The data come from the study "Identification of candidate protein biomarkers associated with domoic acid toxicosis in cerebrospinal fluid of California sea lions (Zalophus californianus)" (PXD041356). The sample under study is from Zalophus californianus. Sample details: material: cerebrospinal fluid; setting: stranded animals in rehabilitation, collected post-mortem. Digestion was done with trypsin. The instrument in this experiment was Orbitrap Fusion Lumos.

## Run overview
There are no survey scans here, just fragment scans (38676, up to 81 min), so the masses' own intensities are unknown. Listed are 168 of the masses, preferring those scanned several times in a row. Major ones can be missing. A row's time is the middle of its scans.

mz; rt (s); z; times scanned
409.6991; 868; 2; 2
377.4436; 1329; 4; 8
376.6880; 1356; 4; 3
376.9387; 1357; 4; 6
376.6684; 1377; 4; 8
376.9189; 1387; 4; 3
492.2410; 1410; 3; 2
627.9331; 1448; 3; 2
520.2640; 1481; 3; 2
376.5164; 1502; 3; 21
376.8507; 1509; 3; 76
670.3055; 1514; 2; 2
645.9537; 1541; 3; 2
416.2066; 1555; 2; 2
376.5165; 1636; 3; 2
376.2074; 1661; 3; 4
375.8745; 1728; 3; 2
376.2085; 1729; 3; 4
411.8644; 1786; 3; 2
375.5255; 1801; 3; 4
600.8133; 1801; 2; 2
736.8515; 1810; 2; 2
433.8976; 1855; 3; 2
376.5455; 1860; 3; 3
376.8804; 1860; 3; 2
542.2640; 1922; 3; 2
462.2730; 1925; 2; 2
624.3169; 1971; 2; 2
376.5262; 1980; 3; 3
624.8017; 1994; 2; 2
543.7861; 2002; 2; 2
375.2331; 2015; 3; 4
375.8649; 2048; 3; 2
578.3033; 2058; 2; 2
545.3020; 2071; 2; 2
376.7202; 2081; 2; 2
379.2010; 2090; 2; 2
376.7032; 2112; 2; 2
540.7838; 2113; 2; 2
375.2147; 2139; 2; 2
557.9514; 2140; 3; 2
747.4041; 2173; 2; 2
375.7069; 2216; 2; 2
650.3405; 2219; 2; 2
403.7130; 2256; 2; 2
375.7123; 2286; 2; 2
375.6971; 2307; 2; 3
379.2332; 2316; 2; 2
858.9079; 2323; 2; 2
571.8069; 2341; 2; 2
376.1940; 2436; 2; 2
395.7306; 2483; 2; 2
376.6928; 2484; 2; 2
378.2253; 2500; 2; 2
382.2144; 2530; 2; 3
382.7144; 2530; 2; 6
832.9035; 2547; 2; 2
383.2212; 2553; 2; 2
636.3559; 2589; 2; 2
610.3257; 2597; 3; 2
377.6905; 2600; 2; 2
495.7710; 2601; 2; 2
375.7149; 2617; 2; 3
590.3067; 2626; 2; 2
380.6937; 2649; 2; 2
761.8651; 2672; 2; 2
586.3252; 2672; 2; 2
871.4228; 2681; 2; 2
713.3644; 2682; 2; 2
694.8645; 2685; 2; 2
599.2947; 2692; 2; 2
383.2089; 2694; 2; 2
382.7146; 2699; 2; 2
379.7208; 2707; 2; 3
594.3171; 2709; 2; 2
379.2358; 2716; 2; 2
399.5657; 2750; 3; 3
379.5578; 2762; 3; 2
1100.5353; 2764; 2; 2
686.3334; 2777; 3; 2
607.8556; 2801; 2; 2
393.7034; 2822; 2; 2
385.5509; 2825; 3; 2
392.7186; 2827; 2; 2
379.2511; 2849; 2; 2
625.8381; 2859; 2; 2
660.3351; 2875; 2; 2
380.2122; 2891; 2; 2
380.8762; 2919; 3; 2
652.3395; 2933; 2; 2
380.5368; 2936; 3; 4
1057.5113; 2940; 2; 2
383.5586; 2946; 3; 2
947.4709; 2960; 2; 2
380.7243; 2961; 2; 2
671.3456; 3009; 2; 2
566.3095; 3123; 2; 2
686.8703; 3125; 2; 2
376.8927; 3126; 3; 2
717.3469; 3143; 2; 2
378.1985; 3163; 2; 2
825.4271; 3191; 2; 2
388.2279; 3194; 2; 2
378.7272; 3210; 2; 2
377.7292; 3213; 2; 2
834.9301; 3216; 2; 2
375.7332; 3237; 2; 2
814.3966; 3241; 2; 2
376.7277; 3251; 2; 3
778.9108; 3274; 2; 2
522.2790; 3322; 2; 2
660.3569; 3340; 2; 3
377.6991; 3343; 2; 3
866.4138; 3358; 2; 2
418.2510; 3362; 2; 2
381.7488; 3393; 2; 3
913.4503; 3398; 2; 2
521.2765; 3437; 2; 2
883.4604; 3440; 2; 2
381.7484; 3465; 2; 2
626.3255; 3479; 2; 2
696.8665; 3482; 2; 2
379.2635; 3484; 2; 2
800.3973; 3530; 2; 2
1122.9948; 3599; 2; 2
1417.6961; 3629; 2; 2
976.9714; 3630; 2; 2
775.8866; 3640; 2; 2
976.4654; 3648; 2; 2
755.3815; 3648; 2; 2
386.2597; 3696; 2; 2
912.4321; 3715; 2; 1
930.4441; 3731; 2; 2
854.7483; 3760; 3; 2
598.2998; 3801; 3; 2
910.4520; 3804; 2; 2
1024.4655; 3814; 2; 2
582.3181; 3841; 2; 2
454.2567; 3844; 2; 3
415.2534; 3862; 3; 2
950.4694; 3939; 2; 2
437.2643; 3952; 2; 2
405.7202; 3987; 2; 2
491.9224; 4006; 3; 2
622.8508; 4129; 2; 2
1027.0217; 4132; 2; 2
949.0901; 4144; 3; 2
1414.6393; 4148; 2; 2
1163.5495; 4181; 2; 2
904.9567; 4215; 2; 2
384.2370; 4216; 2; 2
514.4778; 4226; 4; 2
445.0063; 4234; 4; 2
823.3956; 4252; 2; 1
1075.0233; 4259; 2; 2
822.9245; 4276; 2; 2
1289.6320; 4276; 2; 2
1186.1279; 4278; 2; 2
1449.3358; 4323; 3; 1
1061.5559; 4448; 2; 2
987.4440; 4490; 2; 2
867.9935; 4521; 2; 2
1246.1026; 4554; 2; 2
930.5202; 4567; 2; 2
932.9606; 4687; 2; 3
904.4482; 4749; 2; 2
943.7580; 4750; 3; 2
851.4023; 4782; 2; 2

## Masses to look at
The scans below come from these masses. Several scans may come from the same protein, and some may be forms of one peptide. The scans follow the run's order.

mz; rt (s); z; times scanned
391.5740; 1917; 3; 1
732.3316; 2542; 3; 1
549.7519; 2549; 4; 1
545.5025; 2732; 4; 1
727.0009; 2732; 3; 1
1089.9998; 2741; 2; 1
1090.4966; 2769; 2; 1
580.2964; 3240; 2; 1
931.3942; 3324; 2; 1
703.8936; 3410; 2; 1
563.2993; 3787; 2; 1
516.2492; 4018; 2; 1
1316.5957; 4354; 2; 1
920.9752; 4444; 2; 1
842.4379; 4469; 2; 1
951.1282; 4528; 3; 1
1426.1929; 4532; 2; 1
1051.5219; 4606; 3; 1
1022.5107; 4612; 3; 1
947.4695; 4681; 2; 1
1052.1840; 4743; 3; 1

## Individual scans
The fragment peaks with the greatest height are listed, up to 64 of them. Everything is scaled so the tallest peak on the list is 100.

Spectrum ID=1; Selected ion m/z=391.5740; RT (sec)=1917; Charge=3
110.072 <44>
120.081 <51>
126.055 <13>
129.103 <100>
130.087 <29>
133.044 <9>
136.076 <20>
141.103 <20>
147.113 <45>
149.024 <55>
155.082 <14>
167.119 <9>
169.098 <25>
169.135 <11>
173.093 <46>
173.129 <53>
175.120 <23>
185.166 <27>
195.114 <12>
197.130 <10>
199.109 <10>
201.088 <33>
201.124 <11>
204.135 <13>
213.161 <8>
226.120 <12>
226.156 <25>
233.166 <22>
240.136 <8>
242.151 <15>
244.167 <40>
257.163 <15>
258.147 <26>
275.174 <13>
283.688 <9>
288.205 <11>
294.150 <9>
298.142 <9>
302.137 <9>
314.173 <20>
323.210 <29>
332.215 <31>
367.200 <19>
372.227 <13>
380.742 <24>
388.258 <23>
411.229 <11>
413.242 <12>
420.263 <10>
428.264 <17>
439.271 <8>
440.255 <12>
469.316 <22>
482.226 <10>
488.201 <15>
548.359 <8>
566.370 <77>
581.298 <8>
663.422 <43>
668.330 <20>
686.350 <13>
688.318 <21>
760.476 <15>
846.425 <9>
Peak assignments: y1 +K (147.113) | y2 +P (244.167) | y4 +PK (469.316) | y5 +P (566.370) | y5^2+ (283.688) | y6 +P (663.422) | y6^2+ (332.215) | y7 +P (760.476) | y7^2+ (380.742) | b2 +AE (201.088) | b3 +I (314.173) | b4 +V (413.242) | y1-18 (129.103) | y1-17 (130.087) | y2-18 (226.156) | y5-17^2+ (275.174) | y7-17^2+ (372.227) | a2 (173.093) | internal PPK (323.210) | internal PPPK (420.263)
Match: AEIVPPPPKPK (99%)
Source protein: Dihydrolipoamide acetyltransferase component of pyruvate dehydrogenase complex (DBT, A0A6J2FBQ6)

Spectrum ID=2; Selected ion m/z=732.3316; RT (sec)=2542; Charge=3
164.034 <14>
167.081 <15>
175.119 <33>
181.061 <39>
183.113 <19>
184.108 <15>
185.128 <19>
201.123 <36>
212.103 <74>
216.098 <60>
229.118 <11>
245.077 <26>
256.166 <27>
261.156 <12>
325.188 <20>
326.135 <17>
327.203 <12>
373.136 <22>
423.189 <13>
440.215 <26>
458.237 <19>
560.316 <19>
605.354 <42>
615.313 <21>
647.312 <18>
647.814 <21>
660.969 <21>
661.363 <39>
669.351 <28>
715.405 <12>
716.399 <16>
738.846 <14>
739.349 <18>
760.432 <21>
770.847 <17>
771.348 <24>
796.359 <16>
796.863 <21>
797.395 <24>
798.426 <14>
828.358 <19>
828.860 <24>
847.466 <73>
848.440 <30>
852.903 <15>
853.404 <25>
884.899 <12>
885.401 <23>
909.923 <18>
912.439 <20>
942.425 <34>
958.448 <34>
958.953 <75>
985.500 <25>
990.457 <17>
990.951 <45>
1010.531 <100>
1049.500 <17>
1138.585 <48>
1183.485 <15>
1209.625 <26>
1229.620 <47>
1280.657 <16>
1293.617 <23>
Peak assignments: y1 +R (175.119) | y5 (669.351) | y7 +DQ (912.439) | y8 +H (1049.500) | y10 +PF (1293.617) | y10^2+ (647.312) | y12^2+ +SC[Carbamidomethyl] (770.847) | y13^2+ +D (828.358) | y14^2+ +L (884.899) | y16^2+ +PN (990.457) | b2 +SQ (216.098) | y5-64 (605.354) | y7-64 (848.440) | y8-64 (985.500) | y10-64 (1229.620) | y10-64^2+ (615.313) | y12-64^2+ (738.846) | y13-64^2+ (796.359) | y14-64^2+ (852.903) | y16-64^2+ (958.448) | y10^2+ isotope (647.814) | y12-64^2+ isotope (739.349) | y12^2+ isotope (771.348) | y13-64^2+ isotope (796.863) | y13^2+ isotope (828.860) | y14-64^2+ isotope (853.404) | y14^2+ isotope (885.401) | y16-64^2+ isotope (958.953)
Match: SQPNLDSC[Carbamidomethyl]PFHDQPHLM[Oxidation]R (99%)
Source protein: Cystatin-C-like (LOC113937592, A0A6J2C4F2)
Probably mixed in: IAAAQYSVTGSAVAR/2 at m/z 732.90, with b2 (185.128) | b3 (256.166) | b4 (327.203) | y6 (560.316) | y7 (661.363) | y8 (760.432) | y9 (847.466) | y10 (1010.531) | y11 (1138.585) | y12 (1209.625) | y13 (1280.657)

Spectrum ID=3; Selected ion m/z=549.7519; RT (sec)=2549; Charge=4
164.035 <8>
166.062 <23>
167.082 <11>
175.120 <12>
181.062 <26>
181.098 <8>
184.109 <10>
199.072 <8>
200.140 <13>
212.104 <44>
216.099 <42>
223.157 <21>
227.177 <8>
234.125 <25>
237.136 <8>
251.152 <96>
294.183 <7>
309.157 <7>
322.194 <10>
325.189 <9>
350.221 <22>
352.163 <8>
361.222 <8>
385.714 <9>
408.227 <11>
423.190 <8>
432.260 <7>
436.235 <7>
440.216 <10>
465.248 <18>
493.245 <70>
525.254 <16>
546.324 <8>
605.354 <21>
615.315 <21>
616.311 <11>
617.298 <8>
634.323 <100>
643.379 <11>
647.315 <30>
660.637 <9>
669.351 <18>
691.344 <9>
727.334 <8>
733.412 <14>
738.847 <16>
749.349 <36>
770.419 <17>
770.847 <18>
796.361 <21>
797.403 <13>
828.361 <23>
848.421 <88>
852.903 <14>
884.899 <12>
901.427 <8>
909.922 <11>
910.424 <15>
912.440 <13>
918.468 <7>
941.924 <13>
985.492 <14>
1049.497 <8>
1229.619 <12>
Peak assignments: y1 +R (175.120) | y5 (669.351) | y7 +DQ (912.440) | y8 +H (1049.497) | y8^2+ (525.254) | y10^2+ +PF (647.315) | y11^2+ +C[Carbamidomethyl] (727.334) | y12^2+ +S (770.847) | y13^2+ +D (828.361) | y14^2+ +L (884.899) | y15^2+ +N (941.924) | y16^3+ +P (660.637) | b2 +SQ (216.099) | y5-64 (605.354) | y6-64 (733.412) | y10-64 (1229.619) | y10-64^2+ (615.315) | y12-64^2+ (738.847) | y13-64^2+ (796.361) | y14-64^2+ (852.903) | y15-64^2+ (909.922) | b2-17 (199.072) | internal PNL (325.189) | internal PNLD (440.216) | y15-64^2+ isotope (910.424)
Match: SQPNLDSC[Carbamidomethyl]PFHDQPHLM[Oxidation]R isolated at M+1 (80%) or SQPNLDSC[Carbamidomethyl]PFHDQP[Oxidation]HLMR isolated at M+1 (20%)
Positional isomers that this scan does not fully resolve.
Source protein: Cystatin-C-like (LOC113937592, A0A6J2C4F2)

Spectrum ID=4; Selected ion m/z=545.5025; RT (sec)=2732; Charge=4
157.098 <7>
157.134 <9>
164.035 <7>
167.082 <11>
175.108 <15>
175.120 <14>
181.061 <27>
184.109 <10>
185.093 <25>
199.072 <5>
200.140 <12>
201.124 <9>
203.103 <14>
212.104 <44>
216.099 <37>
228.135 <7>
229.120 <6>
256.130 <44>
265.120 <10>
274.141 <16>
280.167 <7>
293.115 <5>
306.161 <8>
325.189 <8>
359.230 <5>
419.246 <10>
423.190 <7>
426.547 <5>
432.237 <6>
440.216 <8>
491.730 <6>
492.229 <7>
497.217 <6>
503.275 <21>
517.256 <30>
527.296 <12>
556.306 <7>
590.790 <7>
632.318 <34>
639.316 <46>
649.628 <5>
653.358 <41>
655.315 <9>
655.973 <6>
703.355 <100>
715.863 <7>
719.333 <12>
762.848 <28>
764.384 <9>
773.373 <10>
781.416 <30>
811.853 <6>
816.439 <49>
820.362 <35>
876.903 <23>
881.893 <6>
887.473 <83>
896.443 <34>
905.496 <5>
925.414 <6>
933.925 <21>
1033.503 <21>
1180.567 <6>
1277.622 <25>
Compared with scan 2, this peptide measures about 15.99 Da lighter. The peaks in common include that scan's b2 and y1. Shifted by that mass, divided by the ion's charge: that scan's y5 to 653.358, y7 to 896.443, y8 to 1033.503, y10 to 1277.622, y10^2+ to 639.316.
Peak assignments: y1 +R (175.120) | y2 +M (306.161) | y3 +L (419.246) | y4 +H (556.306) | y5 +P (653.358) | y6 +Q (781.416) | y7 +D (896.443) | y8 +H (1033.503) | y8^2+ (517.256) | y9 +F (1180.567) | y9^2+ (590.790) | y10 +P (1277.622) | y10^2+ (639.316) | y10^3+ (426.547) | y11^2+ +C[Carbamidomethyl] (719.333) | y12^2+ +S (762.848) | y13^2+ +D (820.362) | y14^2+ +L (876.903) | y15^2+ +N (933.925) | y16^4+ +P (491.730) | b2 +SQ (216.099) | y6-17 (764.384) | y7-17^2+ (440.216) | y13-17^2+ (811.853) | y15-17^2+ (925.414) | b2-17 (199.072) | internal PN-28 (184.109) | internal NL-28 (200.140) | internal LD-28 (201.124) | internal PN (212.104) | internal NL (228.135) | internal LD (229.120) | internal PNL (325.189) | internal PFHD (497.217)
Match: SQPNLDSC[Carbamidomethyl]PFHDQPHLMR (99%)
Source protein: Cystatin-C-like (LOC113937592, A0A6J2C4F2)

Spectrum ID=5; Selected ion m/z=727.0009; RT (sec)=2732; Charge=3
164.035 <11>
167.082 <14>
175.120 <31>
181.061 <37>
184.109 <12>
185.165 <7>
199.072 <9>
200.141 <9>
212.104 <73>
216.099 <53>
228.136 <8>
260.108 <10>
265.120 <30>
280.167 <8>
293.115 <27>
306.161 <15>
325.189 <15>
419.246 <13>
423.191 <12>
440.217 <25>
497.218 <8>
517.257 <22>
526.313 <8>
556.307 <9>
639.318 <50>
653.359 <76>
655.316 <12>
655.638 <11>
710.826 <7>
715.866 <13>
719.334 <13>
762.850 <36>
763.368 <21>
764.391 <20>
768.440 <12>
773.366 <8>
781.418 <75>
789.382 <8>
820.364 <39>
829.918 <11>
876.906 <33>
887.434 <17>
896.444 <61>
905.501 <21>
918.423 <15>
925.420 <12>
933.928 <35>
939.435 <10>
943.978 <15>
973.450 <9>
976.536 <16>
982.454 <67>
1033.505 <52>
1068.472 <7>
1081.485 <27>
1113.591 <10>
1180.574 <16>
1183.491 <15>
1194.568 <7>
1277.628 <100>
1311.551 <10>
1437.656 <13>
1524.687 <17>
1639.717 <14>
The same neutral mass as scan 4, at another charge and at about the same time. Recurring here: that scan's y9, y10, y10^2+, y11^2+, y12^2+, y13^2+, y14^2+ and y15^2+.
Peak assignments: y1 +R (175.120) | y2 +M (306.161) | y3 +L (419.246) | y4 +H (556.307) | y5 +P (653.359) | y6 +Q (781.418) | y7 +D (896.444) | y8 +H (1033.505) | y8^2+ (517.257) | y9 +F (1180.574) | y10 +P (1277.628) | y10^2+ (639.318) | y11 +C[Carbamidomethyl] (1437.656) | y11^2+ (719.334) | y12 +S (1524.687) | y12^2+ (762.850) | y13 +D (1639.717) | y13^2+ (820.364) | y14^2+ +L (876.906) | y15^2+ +N (933.928) | y16^2+ +P (982.454) | b2 +SQ (216.099) | y6-17 (764.391) | y7-17^2+ (440.217) | y11-17^2+ (710.826) | y15-17^2+ (925.420) | y16-18^2+ (973.450) | b2-17 (199.072) | internal PN-28 (184.109) | internal NL-28 (200.141) | internal PN (212.104) | internal NL (228.136) | internal PNL (325.189) | internal PFHD (497.218)
Match: SQPNLDSC[Carbamidomethyl]PFHDQPHLMR (99%)
Source protein: Cystatin-C-like (LOC113937592, A0A6J2C4F2)

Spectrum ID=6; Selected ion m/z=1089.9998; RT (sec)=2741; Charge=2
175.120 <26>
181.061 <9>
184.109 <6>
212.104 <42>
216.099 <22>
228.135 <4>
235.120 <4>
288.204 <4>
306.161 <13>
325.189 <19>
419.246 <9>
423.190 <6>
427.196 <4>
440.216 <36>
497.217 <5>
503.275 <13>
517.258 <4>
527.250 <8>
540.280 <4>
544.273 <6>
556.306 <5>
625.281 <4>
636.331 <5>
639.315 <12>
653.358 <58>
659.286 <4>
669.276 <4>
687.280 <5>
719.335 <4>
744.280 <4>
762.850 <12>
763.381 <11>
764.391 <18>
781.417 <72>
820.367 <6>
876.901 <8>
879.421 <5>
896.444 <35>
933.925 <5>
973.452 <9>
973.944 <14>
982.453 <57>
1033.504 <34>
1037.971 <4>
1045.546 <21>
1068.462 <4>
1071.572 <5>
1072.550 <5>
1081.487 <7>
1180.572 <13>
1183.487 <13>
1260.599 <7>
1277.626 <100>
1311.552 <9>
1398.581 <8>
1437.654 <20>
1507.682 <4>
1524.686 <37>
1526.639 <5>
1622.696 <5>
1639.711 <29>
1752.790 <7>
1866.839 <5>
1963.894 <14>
The same neutral mass as scan 4, in a different charge state and at about the same time. Recurring here: that scan's y9, y10, y10^2+, y11^2+, y12^2+, y13^2+, y14^2+ and y15^2+.
Peak assignments: y1 +R (175.120) | y2 +M (306.161) | y3 +L (419.246) | y4 +H (556.306) | y5 +P (653.358) | y6 +Q (781.417) | y7 +D (896.444) | y8 +H (1033.504) | y9 +F (1180.572) | y10 +P (1277.626) | y10^2+ (639.315) | y11 +C[Carbamidomethyl] (1437.654) | y11^2+ (719.335) | y12 +S (1524.686) | y12^2+ (762.850) | y13 +D (1639.711) | y13^2+ (820.367) | y14 +L (1752.790) | y14^2+ (876.901) | y15 +N (1866.839) | y15^2+ (933.925) | y16 +P (1963.894) | y16^2+ (982.453) | b2 +SQ (216.099) | b4 +PN (427.196) | b5 +L (540.280) | b12 (1398.581) | b13 +Q (1526.639) | y5-17 (636.331) | y6-17 (764.391) | y7-17 (879.421) | y10-17 (1260.599) | y13-17 (1622.696) | y16-18^2+ (973.452) | y16-17^2+ (973.944) | y17-17^2+ (1037.971) | parent-17^2+ (1081.487) | internal PN-28 (184.109) | internal PN (212.104) | internal NL (228.135) | internal PH (235.120) | internal PNL (325.189) | internal PNLD (440.216) | internal PFHD (497.217) | internal PNLDS (527.250) | internal PNLDSC[Carbamidomethyl] (687.280)
Match: SQPNLDSC[Carbamidomethyl]PFHDQPHLMR (99%)
Source protein: Cystatin-C-like (LOC113937592, A0A6J2C4F2)

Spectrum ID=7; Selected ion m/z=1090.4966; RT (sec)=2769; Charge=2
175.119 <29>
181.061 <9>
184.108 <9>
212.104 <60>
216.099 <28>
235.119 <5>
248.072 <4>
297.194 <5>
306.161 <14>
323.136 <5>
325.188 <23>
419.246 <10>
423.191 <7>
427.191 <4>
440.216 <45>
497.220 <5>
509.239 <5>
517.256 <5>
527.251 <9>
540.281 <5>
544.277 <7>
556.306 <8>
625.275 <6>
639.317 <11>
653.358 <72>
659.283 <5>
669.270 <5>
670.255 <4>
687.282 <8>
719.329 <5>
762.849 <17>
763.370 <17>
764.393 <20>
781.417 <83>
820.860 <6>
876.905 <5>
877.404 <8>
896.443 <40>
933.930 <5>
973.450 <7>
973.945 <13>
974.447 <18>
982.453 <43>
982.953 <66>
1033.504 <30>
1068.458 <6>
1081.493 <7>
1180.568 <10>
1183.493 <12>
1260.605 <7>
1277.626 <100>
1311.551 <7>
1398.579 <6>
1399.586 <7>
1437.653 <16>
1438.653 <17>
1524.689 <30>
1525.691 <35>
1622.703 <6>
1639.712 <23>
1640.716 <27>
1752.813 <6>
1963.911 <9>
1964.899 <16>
Peak assignments: y1 +R (175.119) | y2 +M (306.161) | y3 +L (419.246) | y4 +H (556.306) | y5 +P (653.358) | y6 +Q (781.417) | y7 +D (896.443) | y8 +H (1033.504) | y9 +F (1180.568) | y10 +P (1277.626) | y10^2+ (639.317) | y11 +C[Carbamidomethyl] (1437.653) | y11^2+ (719.329) | y12 +S (1524.689) | y12^2+ (762.849) | y13 +D (1639.712) | y14 +L (1752.813) | y14^2+ (876.905) | y15^2+ +N (933.930) | y16 +P (1963.911) | y16^2+ (982.453) | b2 +SQ (216.099) | b4 +PN (427.191) | b5 +L (540.281) | b12 (1398.579) | y6-17 (764.393) | y10-17 (1260.605) | y13-17 (1622.703) | y16-18^2+ (973.450) | y16-17^2+ (973.945) | parent-17^2+ (1081.493) | internal PN-28 (184.108) | internal PN (212.104) | internal PH (235.119) | internal SC[Carbamidomethyl] (248.072) | internal PNL (325.188) | internal PNLD (440.216) | internal PFHD (497.220) | internal PNLDS (527.251) | internal PFHDQ (625.275) | internal PNLDSC[Carbamidomethyl] (687.282) | y14^2+ isotope (877.404) | y16-17^2+ isotope (974.447) | y16^2+ isotope (982.953) | b12 isotope (1399.586) | y11 isotope (1438.653) | y12 isotope (1525.691) | y13 isotope (1640.716) | y16 isotope (1964.899)
Match: SQPNLDSC[Carbamidomethyl]PFHDQPHLMR isolated at M+1 (99%)
Source protein: Cystatin-C-like (LOC113937592, A0A6J2C4F2)

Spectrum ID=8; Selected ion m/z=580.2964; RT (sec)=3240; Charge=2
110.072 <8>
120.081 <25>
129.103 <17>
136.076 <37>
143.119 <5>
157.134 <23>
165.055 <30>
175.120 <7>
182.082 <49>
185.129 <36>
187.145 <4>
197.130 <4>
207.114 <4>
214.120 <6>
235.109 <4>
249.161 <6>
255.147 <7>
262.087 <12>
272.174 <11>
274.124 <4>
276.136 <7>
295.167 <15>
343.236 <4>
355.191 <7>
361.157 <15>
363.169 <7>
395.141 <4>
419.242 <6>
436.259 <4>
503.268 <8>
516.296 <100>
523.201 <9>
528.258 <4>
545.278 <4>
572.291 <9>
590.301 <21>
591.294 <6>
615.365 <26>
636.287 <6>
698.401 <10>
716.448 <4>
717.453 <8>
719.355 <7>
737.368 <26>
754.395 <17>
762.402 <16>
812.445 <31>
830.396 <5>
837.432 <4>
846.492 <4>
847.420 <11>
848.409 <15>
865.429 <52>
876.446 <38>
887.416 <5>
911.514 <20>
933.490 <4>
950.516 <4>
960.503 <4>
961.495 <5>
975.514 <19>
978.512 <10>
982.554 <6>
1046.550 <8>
Peak assignments: y1 +Y (182.082) | y2 +I (295.167) | b3 +KTL (343.236) | b4 +C[Carbamidomethyl] (503.268) | b5 +S (590.301) | b6 +F (737.368) | b7 +Q (865.429) | b8 +I (978.512) | b5-18 (572.291) | b6-18 (719.355) | b7-18 (847.420) | b7-17 (848.409) | b8-18 (960.503) | b8-17 (961.495) | a7 (837.432) | a8 (950.516) | internal LC[Carbamidomethyl]S (361.157) | internal SFQ (363.169) | internal C[Carbamidomethyl]SF (395.141) | internal C[Carbamidomethyl]SFQ (523.201) | immonium F (120.081) | immonium Y (136.076)
Match: KTLC[Carbamidomethyl]SFQIY (99%)
Source protein: Cystatin-C-like (LOC113937592, A0A6J2C4F2)

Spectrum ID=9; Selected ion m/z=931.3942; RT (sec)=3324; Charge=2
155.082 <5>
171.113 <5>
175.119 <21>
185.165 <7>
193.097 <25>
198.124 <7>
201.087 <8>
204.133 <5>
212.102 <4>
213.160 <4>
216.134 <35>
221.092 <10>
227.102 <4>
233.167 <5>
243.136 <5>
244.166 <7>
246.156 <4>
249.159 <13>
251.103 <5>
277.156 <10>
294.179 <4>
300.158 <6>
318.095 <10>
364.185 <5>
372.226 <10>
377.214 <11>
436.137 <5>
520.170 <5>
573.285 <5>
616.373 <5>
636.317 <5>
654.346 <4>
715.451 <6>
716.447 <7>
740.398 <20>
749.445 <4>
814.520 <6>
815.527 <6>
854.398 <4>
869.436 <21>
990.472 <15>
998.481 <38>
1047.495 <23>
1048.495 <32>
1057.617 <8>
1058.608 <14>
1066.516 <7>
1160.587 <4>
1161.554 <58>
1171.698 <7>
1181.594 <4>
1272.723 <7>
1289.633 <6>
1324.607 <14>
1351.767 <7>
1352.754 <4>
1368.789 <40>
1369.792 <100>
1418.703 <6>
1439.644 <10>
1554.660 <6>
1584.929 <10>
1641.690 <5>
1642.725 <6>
Peak assignments: y1 +R (175.119) | y3 +TT (377.214) | y6 +SYL (740.398) | y7 +E (869.436) | y8 +E (998.481) | y9 +Y (1161.554) | y10 +Y (1324.607) | y11 +D (1439.644) | y12 +D (1554.660) | y13 +S (1641.690) | b2 +GY (221.092) | b5-18 (520.170) | a2 (193.097) | internal SDD (318.095) | internal SYL (364.185)
Match: GYSDDYYEESYLTTR (99%)
Source protein: Emerin (EMD, A0A6J2EE89)

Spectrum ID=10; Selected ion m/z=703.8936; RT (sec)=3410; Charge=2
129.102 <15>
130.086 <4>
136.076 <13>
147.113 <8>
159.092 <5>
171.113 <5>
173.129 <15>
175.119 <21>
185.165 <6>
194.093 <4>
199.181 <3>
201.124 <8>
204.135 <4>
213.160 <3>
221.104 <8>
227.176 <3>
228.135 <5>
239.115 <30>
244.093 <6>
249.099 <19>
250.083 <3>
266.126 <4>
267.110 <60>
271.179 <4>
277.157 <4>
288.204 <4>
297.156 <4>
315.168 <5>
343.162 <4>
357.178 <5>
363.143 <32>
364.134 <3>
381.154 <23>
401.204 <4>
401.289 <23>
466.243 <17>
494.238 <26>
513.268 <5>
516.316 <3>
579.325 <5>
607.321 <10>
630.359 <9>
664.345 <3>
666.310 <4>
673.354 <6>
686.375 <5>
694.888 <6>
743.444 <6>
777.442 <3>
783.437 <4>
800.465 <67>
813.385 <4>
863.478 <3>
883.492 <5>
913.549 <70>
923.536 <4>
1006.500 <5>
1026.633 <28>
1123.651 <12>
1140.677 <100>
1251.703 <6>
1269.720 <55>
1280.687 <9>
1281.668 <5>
Peak assignments: y1 +R (175.119) | y2 +I (288.204) | y3 +I (401.289) | y4 +D (516.316) | y5 +N (630.359) | y6 +I (743.444) | y7 +G (800.465) | y8 +I (913.549) | y9 +I (1026.633) | y10 +N (1140.677) | y11 +E (1269.720) | b2 +HE (267.110) | b3 +N (381.154) | b4 +I (494.238) | b5 +I (607.321) | b6 +G (664.345) | b9 +IND (1006.500) | y2-17 (271.179) | y7-17 (783.437) | y10-17 (1123.651) | y11-18 (1251.703) | b2-18 (249.099) | b3-18 (363.143) | a2 (239.115) | a4 (466.243) | a5 (579.325) | parent-18^2+ (694.888) | internal IG (171.113) | internal II-28 (199.181) | internal II (227.176) | internal NI (228.135) | internal EN (244.093) | internal IND (343.162) | internal ENI (357.178)
Match: HENIIGINDIIR (99%)
Source protein: Mitogen-activated protein kinase (MAPK1, A0A6J2BGN6)

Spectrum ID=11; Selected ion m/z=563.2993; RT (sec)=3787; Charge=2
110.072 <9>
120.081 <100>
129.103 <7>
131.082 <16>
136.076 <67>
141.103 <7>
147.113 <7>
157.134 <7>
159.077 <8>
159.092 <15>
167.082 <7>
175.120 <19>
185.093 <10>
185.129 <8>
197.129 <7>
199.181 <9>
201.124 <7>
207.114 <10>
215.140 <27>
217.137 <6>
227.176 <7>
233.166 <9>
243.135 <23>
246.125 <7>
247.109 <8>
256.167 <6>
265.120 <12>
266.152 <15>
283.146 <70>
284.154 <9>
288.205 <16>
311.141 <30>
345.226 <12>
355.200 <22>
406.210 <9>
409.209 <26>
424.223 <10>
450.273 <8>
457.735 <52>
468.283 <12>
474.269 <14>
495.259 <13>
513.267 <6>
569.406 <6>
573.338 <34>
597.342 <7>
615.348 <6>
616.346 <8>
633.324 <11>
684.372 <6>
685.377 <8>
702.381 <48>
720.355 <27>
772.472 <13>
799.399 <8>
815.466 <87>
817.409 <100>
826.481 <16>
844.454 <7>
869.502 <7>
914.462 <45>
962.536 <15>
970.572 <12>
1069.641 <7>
Peak assignments: y1 +R (175.120) | y3 +IG (345.226) | y4 +E (474.269) | y5 +V (573.338) | y6 +E (702.381) | y7 +L (815.466) | y8 +F (962.536) | b2 +YF (311.141) | b3 +L (424.223) | y6-18 (684.372) | b3-18 (406.210) | a2 (283.146) | internal LE-28 (215.140) | internal LE (243.135) | immonium F (120.081) | immonium Y (136.076)
Match: YFLEVEIGR (90%)
Source protein: Cystatin-C-like (LOC113937592, A0A6J2C4F2)

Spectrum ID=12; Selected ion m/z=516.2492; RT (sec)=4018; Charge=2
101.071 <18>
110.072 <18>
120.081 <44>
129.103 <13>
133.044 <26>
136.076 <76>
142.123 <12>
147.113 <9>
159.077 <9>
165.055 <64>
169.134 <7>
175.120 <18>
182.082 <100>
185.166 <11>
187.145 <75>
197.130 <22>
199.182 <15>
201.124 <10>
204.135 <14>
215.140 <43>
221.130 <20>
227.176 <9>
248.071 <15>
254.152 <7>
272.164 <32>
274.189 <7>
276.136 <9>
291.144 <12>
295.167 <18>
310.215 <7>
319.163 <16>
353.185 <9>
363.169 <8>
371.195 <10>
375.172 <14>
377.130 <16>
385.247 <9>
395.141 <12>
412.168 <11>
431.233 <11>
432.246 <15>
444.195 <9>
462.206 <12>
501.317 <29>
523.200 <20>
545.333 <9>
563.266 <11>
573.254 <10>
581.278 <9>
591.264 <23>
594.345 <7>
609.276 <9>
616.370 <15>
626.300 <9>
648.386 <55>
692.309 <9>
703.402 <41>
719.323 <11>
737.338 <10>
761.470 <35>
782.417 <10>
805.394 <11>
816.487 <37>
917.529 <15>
Compared with scan 8, this peptide measures about 128.09 Da lighter. Recurring here: scan 8's y1 and y2. Moved by the same mass: scan 8's b3 to 215.140 (b2 here), b4 to 375.172 (b3 here), b5 to 462.206 (b4 here), b6 to 609.276 (b5 here), b7 to 737.338 (b6 here).
Peak assignments: y1 +Y (182.082) | y2 +I (295.167) | b2 +TL (215.140) | b3 +C[Carbamidomethyl] (375.172) | b4 +S (462.206) | b5 +F (609.276) | b6 +Q (737.338) | b2-18 (197.130) | b4-18 (444.195) | b5-18 (591.264) | b6-18 (719.323) | a2 (187.145) | a5 (581.278) | internal SFQ (363.169) | internal C[Carbamidomethyl]SF-18 (377.130) | internal C[Carbamidomethyl]SF (395.141) | internal C[Carbamidomethyl]SFQ (523.200) | immonium Q (101.071) | immonium F (120.081) | immonium C(cam) (133.044) | immonium Y (136.076)
Match: TLC[Carbamidomethyl]SFQIY (99%)
Source protein: Cystatin-C-like (LOC113937592, A0A6J2C4F2)

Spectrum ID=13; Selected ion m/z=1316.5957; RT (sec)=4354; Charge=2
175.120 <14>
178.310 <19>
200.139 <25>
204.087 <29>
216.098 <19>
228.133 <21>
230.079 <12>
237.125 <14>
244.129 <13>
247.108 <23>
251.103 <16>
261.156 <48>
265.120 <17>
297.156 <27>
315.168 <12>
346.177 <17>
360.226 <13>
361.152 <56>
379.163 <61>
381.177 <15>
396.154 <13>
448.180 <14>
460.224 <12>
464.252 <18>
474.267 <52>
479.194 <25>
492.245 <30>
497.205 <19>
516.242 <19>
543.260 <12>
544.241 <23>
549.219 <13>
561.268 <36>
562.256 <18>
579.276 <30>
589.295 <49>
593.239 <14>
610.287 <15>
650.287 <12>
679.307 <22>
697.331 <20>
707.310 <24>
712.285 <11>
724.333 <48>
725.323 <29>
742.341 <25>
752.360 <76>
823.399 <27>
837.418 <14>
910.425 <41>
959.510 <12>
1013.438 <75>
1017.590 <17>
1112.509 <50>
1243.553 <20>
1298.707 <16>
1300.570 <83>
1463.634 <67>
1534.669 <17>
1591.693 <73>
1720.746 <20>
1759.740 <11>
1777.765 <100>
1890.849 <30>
Peak assignments: y2 +NK (261.156) | y3 +V (360.226) | y4 +N (474.267) | y5 +D (589.295) | y6 +Y (752.360) | y7 +A (823.399) | y8 +S (910.425) | y9 +C (1013.438) | y10 +V (1112.509) | y11 +M (1243.553) | y12 +G (1300.570) | y13 +Y (1463.634) | y14 +A (1534.669) | y15 +G (1591.693) | y16 +E (1720.746) | y17 +G (1777.765) | y18 +I (1890.849) | b2 +YT (265.120) | b3 +N (379.163) | b4 +L (492.245) | b5 +S (579.276) | b6 +Y (742.341) | y2-17 (244.129) | y17-18 (1759.740) | b2-18 (247.108) | b3-18 (361.152) | b5-18 (561.268) | b5-17 (562.256) | b6-18 (724.333) | b6-17 (725.323) | b7-18 (837.418) | a2 (237.125) | a4 (464.252) | internal NL-28 (200.139) | internal TN (216.098) | internal NL (228.133) | internal DN (230.079) | internal SY (251.103) | internal NLS-18 (297.156) | internal NLS (315.168)
Match: YTNLSYIGEGAYGMVCSAYDNVNK (99%)
Source protein: Mitogen-activated protein kinase (MAPK1, A0A6J2BGN6)

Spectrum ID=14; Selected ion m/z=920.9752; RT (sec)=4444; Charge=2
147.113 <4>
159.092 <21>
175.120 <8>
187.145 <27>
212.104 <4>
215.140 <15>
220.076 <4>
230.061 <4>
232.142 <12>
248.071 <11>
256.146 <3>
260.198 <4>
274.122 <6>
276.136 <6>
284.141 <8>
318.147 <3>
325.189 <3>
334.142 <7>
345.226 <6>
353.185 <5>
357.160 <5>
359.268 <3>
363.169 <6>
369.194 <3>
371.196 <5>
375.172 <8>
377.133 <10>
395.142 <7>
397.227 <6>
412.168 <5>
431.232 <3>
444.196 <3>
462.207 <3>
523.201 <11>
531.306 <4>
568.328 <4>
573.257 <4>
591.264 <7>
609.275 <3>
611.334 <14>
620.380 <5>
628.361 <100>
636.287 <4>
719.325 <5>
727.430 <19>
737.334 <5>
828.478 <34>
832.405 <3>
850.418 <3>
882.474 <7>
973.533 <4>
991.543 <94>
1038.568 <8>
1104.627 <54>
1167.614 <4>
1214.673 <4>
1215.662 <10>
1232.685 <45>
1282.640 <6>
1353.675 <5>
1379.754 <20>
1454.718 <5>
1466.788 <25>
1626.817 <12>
Compared with scan 12, the neutral mass is about 809.45 Da heavier. The peaks in common include that scan's b2, b3, b4, b5 and b6. Moved by the same mass: that scan's y1 to 991.543 (y8 here), y2 to 1104.627 (y9 here).
Peak assignments: y1 +R (175.120) | y2 +G (232.142) | y3 +L (345.226) | y4 +W (531.306) | y5 +P (628.361) | y6 +V (727.430) | y7 +T (828.478) | y8 +Y (991.543) | y9 +I (1104.627) | y10 +Q (1232.685) | y11 +F (1379.754) | y12 +S (1466.788) | y13 +C[Carbamidomethyl] (1626.817) | b2 +TL (215.140) | b3 +C[Carbamidomethyl] (375.172) | b4 +S (462.207) | b5 +F (609.275) | b6 +Q (737.334) | b7 +I (850.418) | y5-17 (611.334) | y8-18 (973.533) | y10-18 (1214.673) | y10-17 (1215.662) | b3-18 (357.160) | b4-18 (444.196) | b5-18 (591.264) | b6-18 (719.325) | b7-18 (832.405) | a2 (187.145) | internal C[Carbamidomethyl]S-28 (220.076) | internal C[Carbamidomethyl]S-18 (230.061) | internal C[Carbamidomethyl]S (248.071) | internal PW-28 (256.146) | internal LC[Carbamidomethyl] (274.122) | internal FQ (276.136) | internal PW (284.141) | internal SFQ (363.169) | internal C[Carbamidomethyl]SF-18 (377.133) | internal C[Carbamidomethyl]SF (395.142) | internal PWL (397.227) | internal C[Carbamidomethyl]SFQ (523.201) | immonium W (159.092)
Match: TLC[Carbamidomethyl]SFQIYTVPWLGR (99%)
Source protein: Cystatin-C-like (LOC113937592, A0A6J2C4F2)

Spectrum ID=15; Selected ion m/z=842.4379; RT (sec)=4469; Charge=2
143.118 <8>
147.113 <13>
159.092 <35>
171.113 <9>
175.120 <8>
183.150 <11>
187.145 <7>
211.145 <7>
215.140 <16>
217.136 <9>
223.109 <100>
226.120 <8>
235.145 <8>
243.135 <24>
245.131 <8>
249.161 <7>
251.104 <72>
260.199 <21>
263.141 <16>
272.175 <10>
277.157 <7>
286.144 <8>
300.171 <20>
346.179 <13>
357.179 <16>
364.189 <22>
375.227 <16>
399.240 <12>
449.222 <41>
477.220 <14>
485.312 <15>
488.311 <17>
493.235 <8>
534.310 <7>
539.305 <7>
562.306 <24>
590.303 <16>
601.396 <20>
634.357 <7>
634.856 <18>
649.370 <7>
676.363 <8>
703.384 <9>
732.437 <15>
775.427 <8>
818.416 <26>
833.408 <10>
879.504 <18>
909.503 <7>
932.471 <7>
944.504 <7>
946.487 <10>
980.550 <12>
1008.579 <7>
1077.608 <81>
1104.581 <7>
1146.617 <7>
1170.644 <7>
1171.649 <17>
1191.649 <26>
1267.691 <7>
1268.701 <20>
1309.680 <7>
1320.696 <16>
Peak assignments: y1 +K (147.113) | y2 +L (260.199) | y3 +D (375.227) | y4 +L (488.311) | y5 +L (601.396) | y6 +M (732.437) | y7 +F (879.504) | y8 +T (980.550) | y9 +P (1077.608) | y9^2+ (539.305) | y10 +N (1191.649) | y11 +E (1320.696) | b2 +SY (251.104) | b3 +L (364.189) | b4 +E (493.235) | b3-18 (346.179) | a2 (223.109) | internal LE-28 (215.140) | internal ML-28 (217.136) | internal LE (243.135) | internal ML (245.131) | internal YL-28 (249.161) | internal YL (277.157) | internal LEN (357.179) | internal PTFM (477.220) | internal PTFML (590.303) | internal PTFMLL (703.384)
Match: SYLENPTFMLLDLK (99%)
Source protein: Dihydrolipoamide acetyltransferase component of pyruvate dehydrogenase complex (DBT, A0A6J2FBQ6)

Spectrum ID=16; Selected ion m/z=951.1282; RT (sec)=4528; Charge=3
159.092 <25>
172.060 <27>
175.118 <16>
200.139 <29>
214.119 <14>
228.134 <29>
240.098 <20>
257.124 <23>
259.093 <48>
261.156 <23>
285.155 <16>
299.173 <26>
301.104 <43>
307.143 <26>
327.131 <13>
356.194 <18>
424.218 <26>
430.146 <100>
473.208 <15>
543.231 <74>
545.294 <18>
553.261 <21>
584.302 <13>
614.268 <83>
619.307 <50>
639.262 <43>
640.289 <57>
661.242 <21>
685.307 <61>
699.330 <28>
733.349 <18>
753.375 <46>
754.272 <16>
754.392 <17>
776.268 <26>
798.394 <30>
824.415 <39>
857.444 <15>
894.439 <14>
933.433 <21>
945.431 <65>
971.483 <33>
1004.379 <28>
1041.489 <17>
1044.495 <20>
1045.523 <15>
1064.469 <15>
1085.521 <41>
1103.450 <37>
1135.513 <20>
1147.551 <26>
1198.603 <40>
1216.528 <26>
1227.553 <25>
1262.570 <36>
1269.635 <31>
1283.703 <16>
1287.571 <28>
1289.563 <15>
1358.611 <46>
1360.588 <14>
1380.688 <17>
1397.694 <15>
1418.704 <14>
Peak assignments: y2 +NK (261.156) | y3 +Y (424.218) | y4 +E (553.261) | y5 +S (640.289) | y6 +L (753.375) | y7 +A (824.415) | y8 +F (971.483) | y9 +N (1085.521) | y10 +L (1198.603) | y11 +A (1269.635) | y12 +Q (1397.694) | b3 +VGG (214.119) | b4 +A (285.155) | b7 +LDA (584.302) | b8 +D (699.330) | b9 +V (798.394) | b11 +NE (1041.489) | b13 +EG (1227.553) | y12-17 (1380.688) | y13-18^2+ (754.392) | b10-18 (894.439) | internal ALN (299.173) | internal VQQ (356.194)
Match: VGGALDADVNEEGVQQALNFALSEYNK (99%)
Source protein: Cystatin-C-like (LOC113937592, A0A6J2C4F2)

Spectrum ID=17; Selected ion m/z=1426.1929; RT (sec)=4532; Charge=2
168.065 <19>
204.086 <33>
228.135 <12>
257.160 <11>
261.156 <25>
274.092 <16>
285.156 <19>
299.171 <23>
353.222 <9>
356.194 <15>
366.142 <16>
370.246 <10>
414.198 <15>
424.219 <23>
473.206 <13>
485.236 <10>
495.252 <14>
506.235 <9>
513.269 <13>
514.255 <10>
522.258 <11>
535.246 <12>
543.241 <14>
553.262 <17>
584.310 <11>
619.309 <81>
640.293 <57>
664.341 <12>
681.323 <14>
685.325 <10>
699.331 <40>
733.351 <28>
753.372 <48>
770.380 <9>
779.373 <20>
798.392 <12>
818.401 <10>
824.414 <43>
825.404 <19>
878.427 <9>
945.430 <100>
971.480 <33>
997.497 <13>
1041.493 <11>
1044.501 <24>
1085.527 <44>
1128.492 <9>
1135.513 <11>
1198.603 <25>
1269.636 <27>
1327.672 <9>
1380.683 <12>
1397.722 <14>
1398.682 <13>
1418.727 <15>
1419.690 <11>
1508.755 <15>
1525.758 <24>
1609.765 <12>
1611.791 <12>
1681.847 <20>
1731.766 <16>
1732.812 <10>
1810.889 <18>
The same neutral mass as scan 16, at another charge and at about the same time. Shared peaks include that scan's y5, y6, y7, y8, y9, y10, y11 and y12.
Peak assignments: y2 +NK (261.156) | y3 +Y (424.219) | y4 +E (553.262) | y5 +S (640.293) | y6 +L (753.372) | y7 +A (824.414) | y8 +F (971.480) | y9 +N (1085.527) | y10 +L (1198.603) | y11 +A (1269.636) | y12 +Q (1397.722) | y13 +Q (1525.758) | y15 +GV (1681.847) | y16 +E (1810.889) | b4 (285.156) | b6 +LD (513.269) | b7 +A (584.310) | b8 +D (699.331) | b9 +V (798.392) | b11 +NE (1041.493) | y4-18 (535.246) | y12-17 (1380.683) | y13-17 (1508.755) | b6-18 (495.252) | b8-18 (681.323) | a4 (257.160) | internal VQ (228.135) | internal ALN (299.171) | internal VQQ (356.194) | internal EGVQ (414.198)
Match: VGGALDADVNEEGVQQALNFALSEYNK (99%)
Source protein: Cystatin-C-like (LOC113937592, A0A6J2C4F2)

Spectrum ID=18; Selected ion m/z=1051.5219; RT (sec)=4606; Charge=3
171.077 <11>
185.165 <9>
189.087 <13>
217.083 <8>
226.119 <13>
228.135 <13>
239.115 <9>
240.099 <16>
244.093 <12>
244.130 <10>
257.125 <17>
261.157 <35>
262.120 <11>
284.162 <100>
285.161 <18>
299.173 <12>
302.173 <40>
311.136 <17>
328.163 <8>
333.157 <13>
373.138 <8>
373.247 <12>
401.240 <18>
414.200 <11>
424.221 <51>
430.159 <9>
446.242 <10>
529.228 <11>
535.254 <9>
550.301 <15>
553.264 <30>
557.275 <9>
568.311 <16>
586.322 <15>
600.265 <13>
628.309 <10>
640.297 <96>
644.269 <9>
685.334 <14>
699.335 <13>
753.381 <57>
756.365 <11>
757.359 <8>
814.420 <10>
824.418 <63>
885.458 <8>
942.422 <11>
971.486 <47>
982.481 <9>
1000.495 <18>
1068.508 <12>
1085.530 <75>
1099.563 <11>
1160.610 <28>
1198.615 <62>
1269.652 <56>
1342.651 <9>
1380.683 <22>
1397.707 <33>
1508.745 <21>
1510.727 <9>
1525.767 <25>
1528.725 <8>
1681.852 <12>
Compared with scan 17, this peptide measures about 301.17 Da heavier. Shared peaks include that scan's y7, y8, y9, y10, y11, y12, y13 and y15. Shifted by that mass: that scan's b4 to 586.322 (b7 here), b8 to 1000.495 (b11 here), b9 to 1099.563 (b12 here), b11 to 1342.651 (b14 here).
Peak assignments: y2 +NK (261.157) | y3 +Y (424.221) | y4 +E (553.264) | y5 +S (640.297) | y6 +L (753.381) | y7 +A (824.418) | y8 +F (971.486) | y9 +N (1085.530) | y10 +L (1198.615) | y11 +A (1269.652) | y12 +Q (1397.707) | y13 +Q (1525.767) | y15 +GV (1681.852) | b2 +ST (189.087) | b3 +L (302.173) | b4 +V (401.240) | b7 +GGA (586.322) | b11 (1000.495) | b12 +V (1099.563) | b14 +NE (1342.651) | b16 +EG (1528.725) | y2-17 (244.130) | y4-18 (535.254) | y9-17 (1068.508) | y12-17 (1380.683) | y13-17 (1508.745) | b2-18 (171.077) | b3-18 (284.162) | b7-18 (568.311) | b11-18 (982.481) | a4 (373.247) | internal SE (217.083) | internal VQ (228.135) | internal NE (244.093) | internal QQ (257.125) | internal NF (262.120) | internal ALN (299.173) | internal QQA (328.163) | internal NFA (333.157) | internal NEE (373.138) | internal EGVQ (414.200) | internal NEEG (430.159) | internal ALNF (446.242)
Match: STLVGGALDADVNEEGVQQALNFALSEYNK (99%)
Source protein: Cystatin-C-like (LOC113937592, A0A6J2C4F2)

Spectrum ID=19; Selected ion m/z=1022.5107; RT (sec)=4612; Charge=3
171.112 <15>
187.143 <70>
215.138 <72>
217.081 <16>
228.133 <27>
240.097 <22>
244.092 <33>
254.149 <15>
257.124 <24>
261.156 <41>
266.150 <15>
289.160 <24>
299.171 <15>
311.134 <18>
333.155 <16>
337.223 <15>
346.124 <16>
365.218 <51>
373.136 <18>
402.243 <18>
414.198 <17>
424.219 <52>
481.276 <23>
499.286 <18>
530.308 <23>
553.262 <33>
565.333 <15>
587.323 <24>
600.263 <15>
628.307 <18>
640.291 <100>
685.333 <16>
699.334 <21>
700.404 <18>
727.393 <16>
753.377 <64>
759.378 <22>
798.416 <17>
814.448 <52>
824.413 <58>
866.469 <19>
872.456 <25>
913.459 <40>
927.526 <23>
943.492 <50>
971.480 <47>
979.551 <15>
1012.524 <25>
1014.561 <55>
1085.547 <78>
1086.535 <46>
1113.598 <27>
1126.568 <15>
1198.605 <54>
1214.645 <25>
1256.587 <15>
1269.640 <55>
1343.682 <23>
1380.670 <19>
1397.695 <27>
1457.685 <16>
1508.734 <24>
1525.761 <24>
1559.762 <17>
Relative to scan 18, this peptide measures about 87.03 Da lighter. Recurring here: that scan's y5, y6, y7, y8, y10, y11, y12 and y13. Moved by the same mass: that scan's b3 to 215.138 (b2 here), b7 to 499.286 (b6 here), b11 to 913.459 (b10 here), b12 to 1012.524 (b11 here).
Peak assignments: y2 +NK (261.156) | y3 +Y (424.219) | y4 +E (553.262) | y5 +S (640.291) | y6 +L (753.377) | y7 +A (824.413) | y8 +F (971.480) | y10 +LN (1198.605) | y11 +A (1269.640) | y12 +Q (1397.695) | y13 +Q (1525.761) | b2 +TL (215.138) | b6 (499.286) | b8 +LD (727.393) | b10 +AD (913.459) | b11 +V (1012.524) | b12 +N (1126.568) | y12-17 (1380.670) | y13-17 (1508.734) | b6-18 (481.276) | a2 (187.143) | internal SE (217.081) | internal VQ (228.133) | internal NE (244.092) | internal QQ (257.124) | internal ALN (299.171) | internal NFA (333.155) | internal NEE (373.136) | internal EGVQ (414.198)
Match: TLVGGALDADVNEEGVQQALNFALSEYNK (99%)
Source protein: Cystatin-C-like (LOC113937592, A0A6J2C4F2)

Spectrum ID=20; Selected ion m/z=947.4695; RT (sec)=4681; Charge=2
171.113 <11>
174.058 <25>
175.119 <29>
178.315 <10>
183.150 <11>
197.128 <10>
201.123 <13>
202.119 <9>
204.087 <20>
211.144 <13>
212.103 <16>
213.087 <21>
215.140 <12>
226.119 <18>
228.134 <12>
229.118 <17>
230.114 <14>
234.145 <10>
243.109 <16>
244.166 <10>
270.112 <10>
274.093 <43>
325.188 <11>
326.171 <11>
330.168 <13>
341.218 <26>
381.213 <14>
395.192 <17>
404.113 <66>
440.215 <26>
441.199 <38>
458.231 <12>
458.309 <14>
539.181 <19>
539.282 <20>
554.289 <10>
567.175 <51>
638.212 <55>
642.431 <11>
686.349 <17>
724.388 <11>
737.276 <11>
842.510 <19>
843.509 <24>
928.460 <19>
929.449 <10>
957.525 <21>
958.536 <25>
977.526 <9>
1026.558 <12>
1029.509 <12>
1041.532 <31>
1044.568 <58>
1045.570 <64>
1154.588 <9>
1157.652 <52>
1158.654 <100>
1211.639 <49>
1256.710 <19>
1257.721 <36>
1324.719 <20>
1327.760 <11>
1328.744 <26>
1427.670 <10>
Peak assignments: y1 +R (175.119) | y4 +AVL (458.309) | y6 +LA (642.431) | y8 +AE (842.510) | y9 +D (957.525) | y10 +S (1044.568) | y11 +L (1157.652) | y12 +V (1256.710) | y13 +A (1327.760) | b1 +[Acetyl]-M (174.058) | b3 +DD (404.113) | b4 +Y (567.175) | b5 +A (638.212) | b6 +V (737.276) | y10-18 (1026.558) | a4 (539.181) | y10 isotope (1045.570)
Match: [Acetyl]-MDDYAVLSDAELAAVLR (99%)
Source protein: Emerin (EMD, A0A6J2EE89)
Probably mixed in: QTLDLLGLINQFSAFSK/2 at m/z 948.02, with b2 (230.114) | y2 (234.145) | y3 (381.213) | y5 (539.282) | y6 (686.349) | y9 (1041.532) | y11 (1211.639) | y12 (1324.719)

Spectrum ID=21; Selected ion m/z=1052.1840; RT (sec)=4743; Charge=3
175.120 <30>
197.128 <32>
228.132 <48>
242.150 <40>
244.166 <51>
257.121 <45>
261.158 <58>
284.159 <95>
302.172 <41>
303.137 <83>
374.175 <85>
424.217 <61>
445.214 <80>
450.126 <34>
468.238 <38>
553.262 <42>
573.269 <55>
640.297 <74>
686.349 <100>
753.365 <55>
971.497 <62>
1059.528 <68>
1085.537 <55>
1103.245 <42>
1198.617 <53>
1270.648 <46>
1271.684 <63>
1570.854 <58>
Peak assignments: y2 +NK (261.158) | y3 +Y (424.217) | y4 +E (553.262) | y5 +S (640.297) | y6 +L (753.365) | y8 +FA (971.497) | y9 +N (1085.537) | y10 +L (1198.617) | b3 +STL (302.172) | b3-18 (284.159) | internal GAL (242.150)
Match: STLVGGALDADVN[Deamidated]EEGVQQALNFALSEYNK isolated at M+1 (50%) or STLVGGALDADVNEEGVQ[Deamidated]QALNFALSEYNK isolated at M+1 (15%) or STLVGGALDADVNEEGVQQ[Deamidated]ALNFALSEYNK isolated at M+1 (10%) or STLVGGALDADVNEEGVQQALNFALSEYNK isolated at M+2 (5%)
The 1 Da shift has two readings: isotope or deamidation.
Source protein: Cystatin-C-like (LOC113937592, A0A6J2C4F2)

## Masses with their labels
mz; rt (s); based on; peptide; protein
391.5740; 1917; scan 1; AEIVPPPPKPK; DBT
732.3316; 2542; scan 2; SQPNLDSC[Carbamidomethyl]PFHDQPHLM[Oxidation]R; Cystatin-C-like (A0A6J2C4F2)
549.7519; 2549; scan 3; SQPNLDSC[Carbamidomethyl]PFHDQPHLM[Oxidation]R isolated at M+1 (site uncertain); Cystatin-C-like (A0A6J2C4F2)
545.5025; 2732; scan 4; SQPNLDSC[Carbamidomethyl]PFHDQPHLMR; Cystatin-C-like (A0A6J2C4F2)
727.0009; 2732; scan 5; SQPNLDSC[Carbamidomethyl]PFHDQPHLMR; Cystatin-C-like (A0A6J2C4F2)
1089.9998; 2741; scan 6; SQPNLDSC[Carbamidomethyl]PFHDQPHLMR; Cystatin-C-like (A0A6J2C4F2)
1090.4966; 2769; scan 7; SQPNLDSC[Carbamidomethyl]PFHDQPHLMR isolated at M+1; Cystatin-C-like (A0A6J2C4F2)
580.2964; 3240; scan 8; KTLC[Carbamidomethyl]SFQIY; Cystatin-C-like (A0A6J2C4F2)
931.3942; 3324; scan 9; GYSDDYYEESYLTTR; EMD
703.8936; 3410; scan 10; HENIIGINDIIR; MAPK1
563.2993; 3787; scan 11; YFLEVEIGR; Cystatin-C-like (A0A6J2C4F2)
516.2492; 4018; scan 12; TLC[Carbamidomethyl]SFQIY; Cystatin-C-like (A0A6J2C4F2)
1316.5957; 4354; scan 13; YTNLSYIGEGAYGMVCSAYDNVNK; MAPK1
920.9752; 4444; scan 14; TLC[Carbamidomethyl]SFQIYTVPWLGR; Cystatin-C-like (A0A6J2C4F2)
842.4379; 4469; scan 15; SYLENPTFMLLDLK; DBT
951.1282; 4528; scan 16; VGGALDADVNEEGVQQALNFALSEYNK; Cystatin-C-like (A0A6J2C4F2)
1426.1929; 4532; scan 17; VGGALDADVNEEGVQQALNFALSEYNK; Cystatin-C-like (A0A6J2C4F2)
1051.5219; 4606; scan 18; STLVGGALDADVNEEGVQQALNFALSEYNK; Cystatin-C-like (A0A6J2C4F2)
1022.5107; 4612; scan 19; TLVGGALDADVNEEGVQQALNFALSEYNK; Cystatin-C-like (A0A6J2C4F2)
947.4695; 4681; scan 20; [Acetyl]-MDDYAVLSDAELAAVLR; EMD
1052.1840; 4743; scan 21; STLVGGALDADVN[Deamidated]EEGVQQALNFALSEYNK isolated at M+1 (uncertain); Cystatin-C-like (A0A6J2C4F2)

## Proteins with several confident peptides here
- Scans 1 and 15: 2 peptides of Dihydrolipoamide acetyltransferase component of pyruvate dehydrogenase complex (DBT, A0A6J2FBQ6). These scans cover residues 223-233 and 470-483 of its 483 residues.
- Scans 2, 3, 4, 5, 6, 7, 8, 11, 12, 14, 16, 17, 18, 19 and 21: 8 peptides of Cystatin-C-like (LOC113937592, A0A6J2C4F2). These scans cover residues 36-65, 91-99 and 105-138 of its 149 residues.
- Scans 9 and 20: 2 peptides of Emerin (EMD, A0A6J2EE89). These scans cover residues 1-17 and 90-104 of its 260 residues.
- Scans 10 and 13: 2 peptides of Mitogen-activated protein kinase (MAPK1, A0A6J2BGN6). These scans cover residues 25-48 and 80-91 of its 360 residues.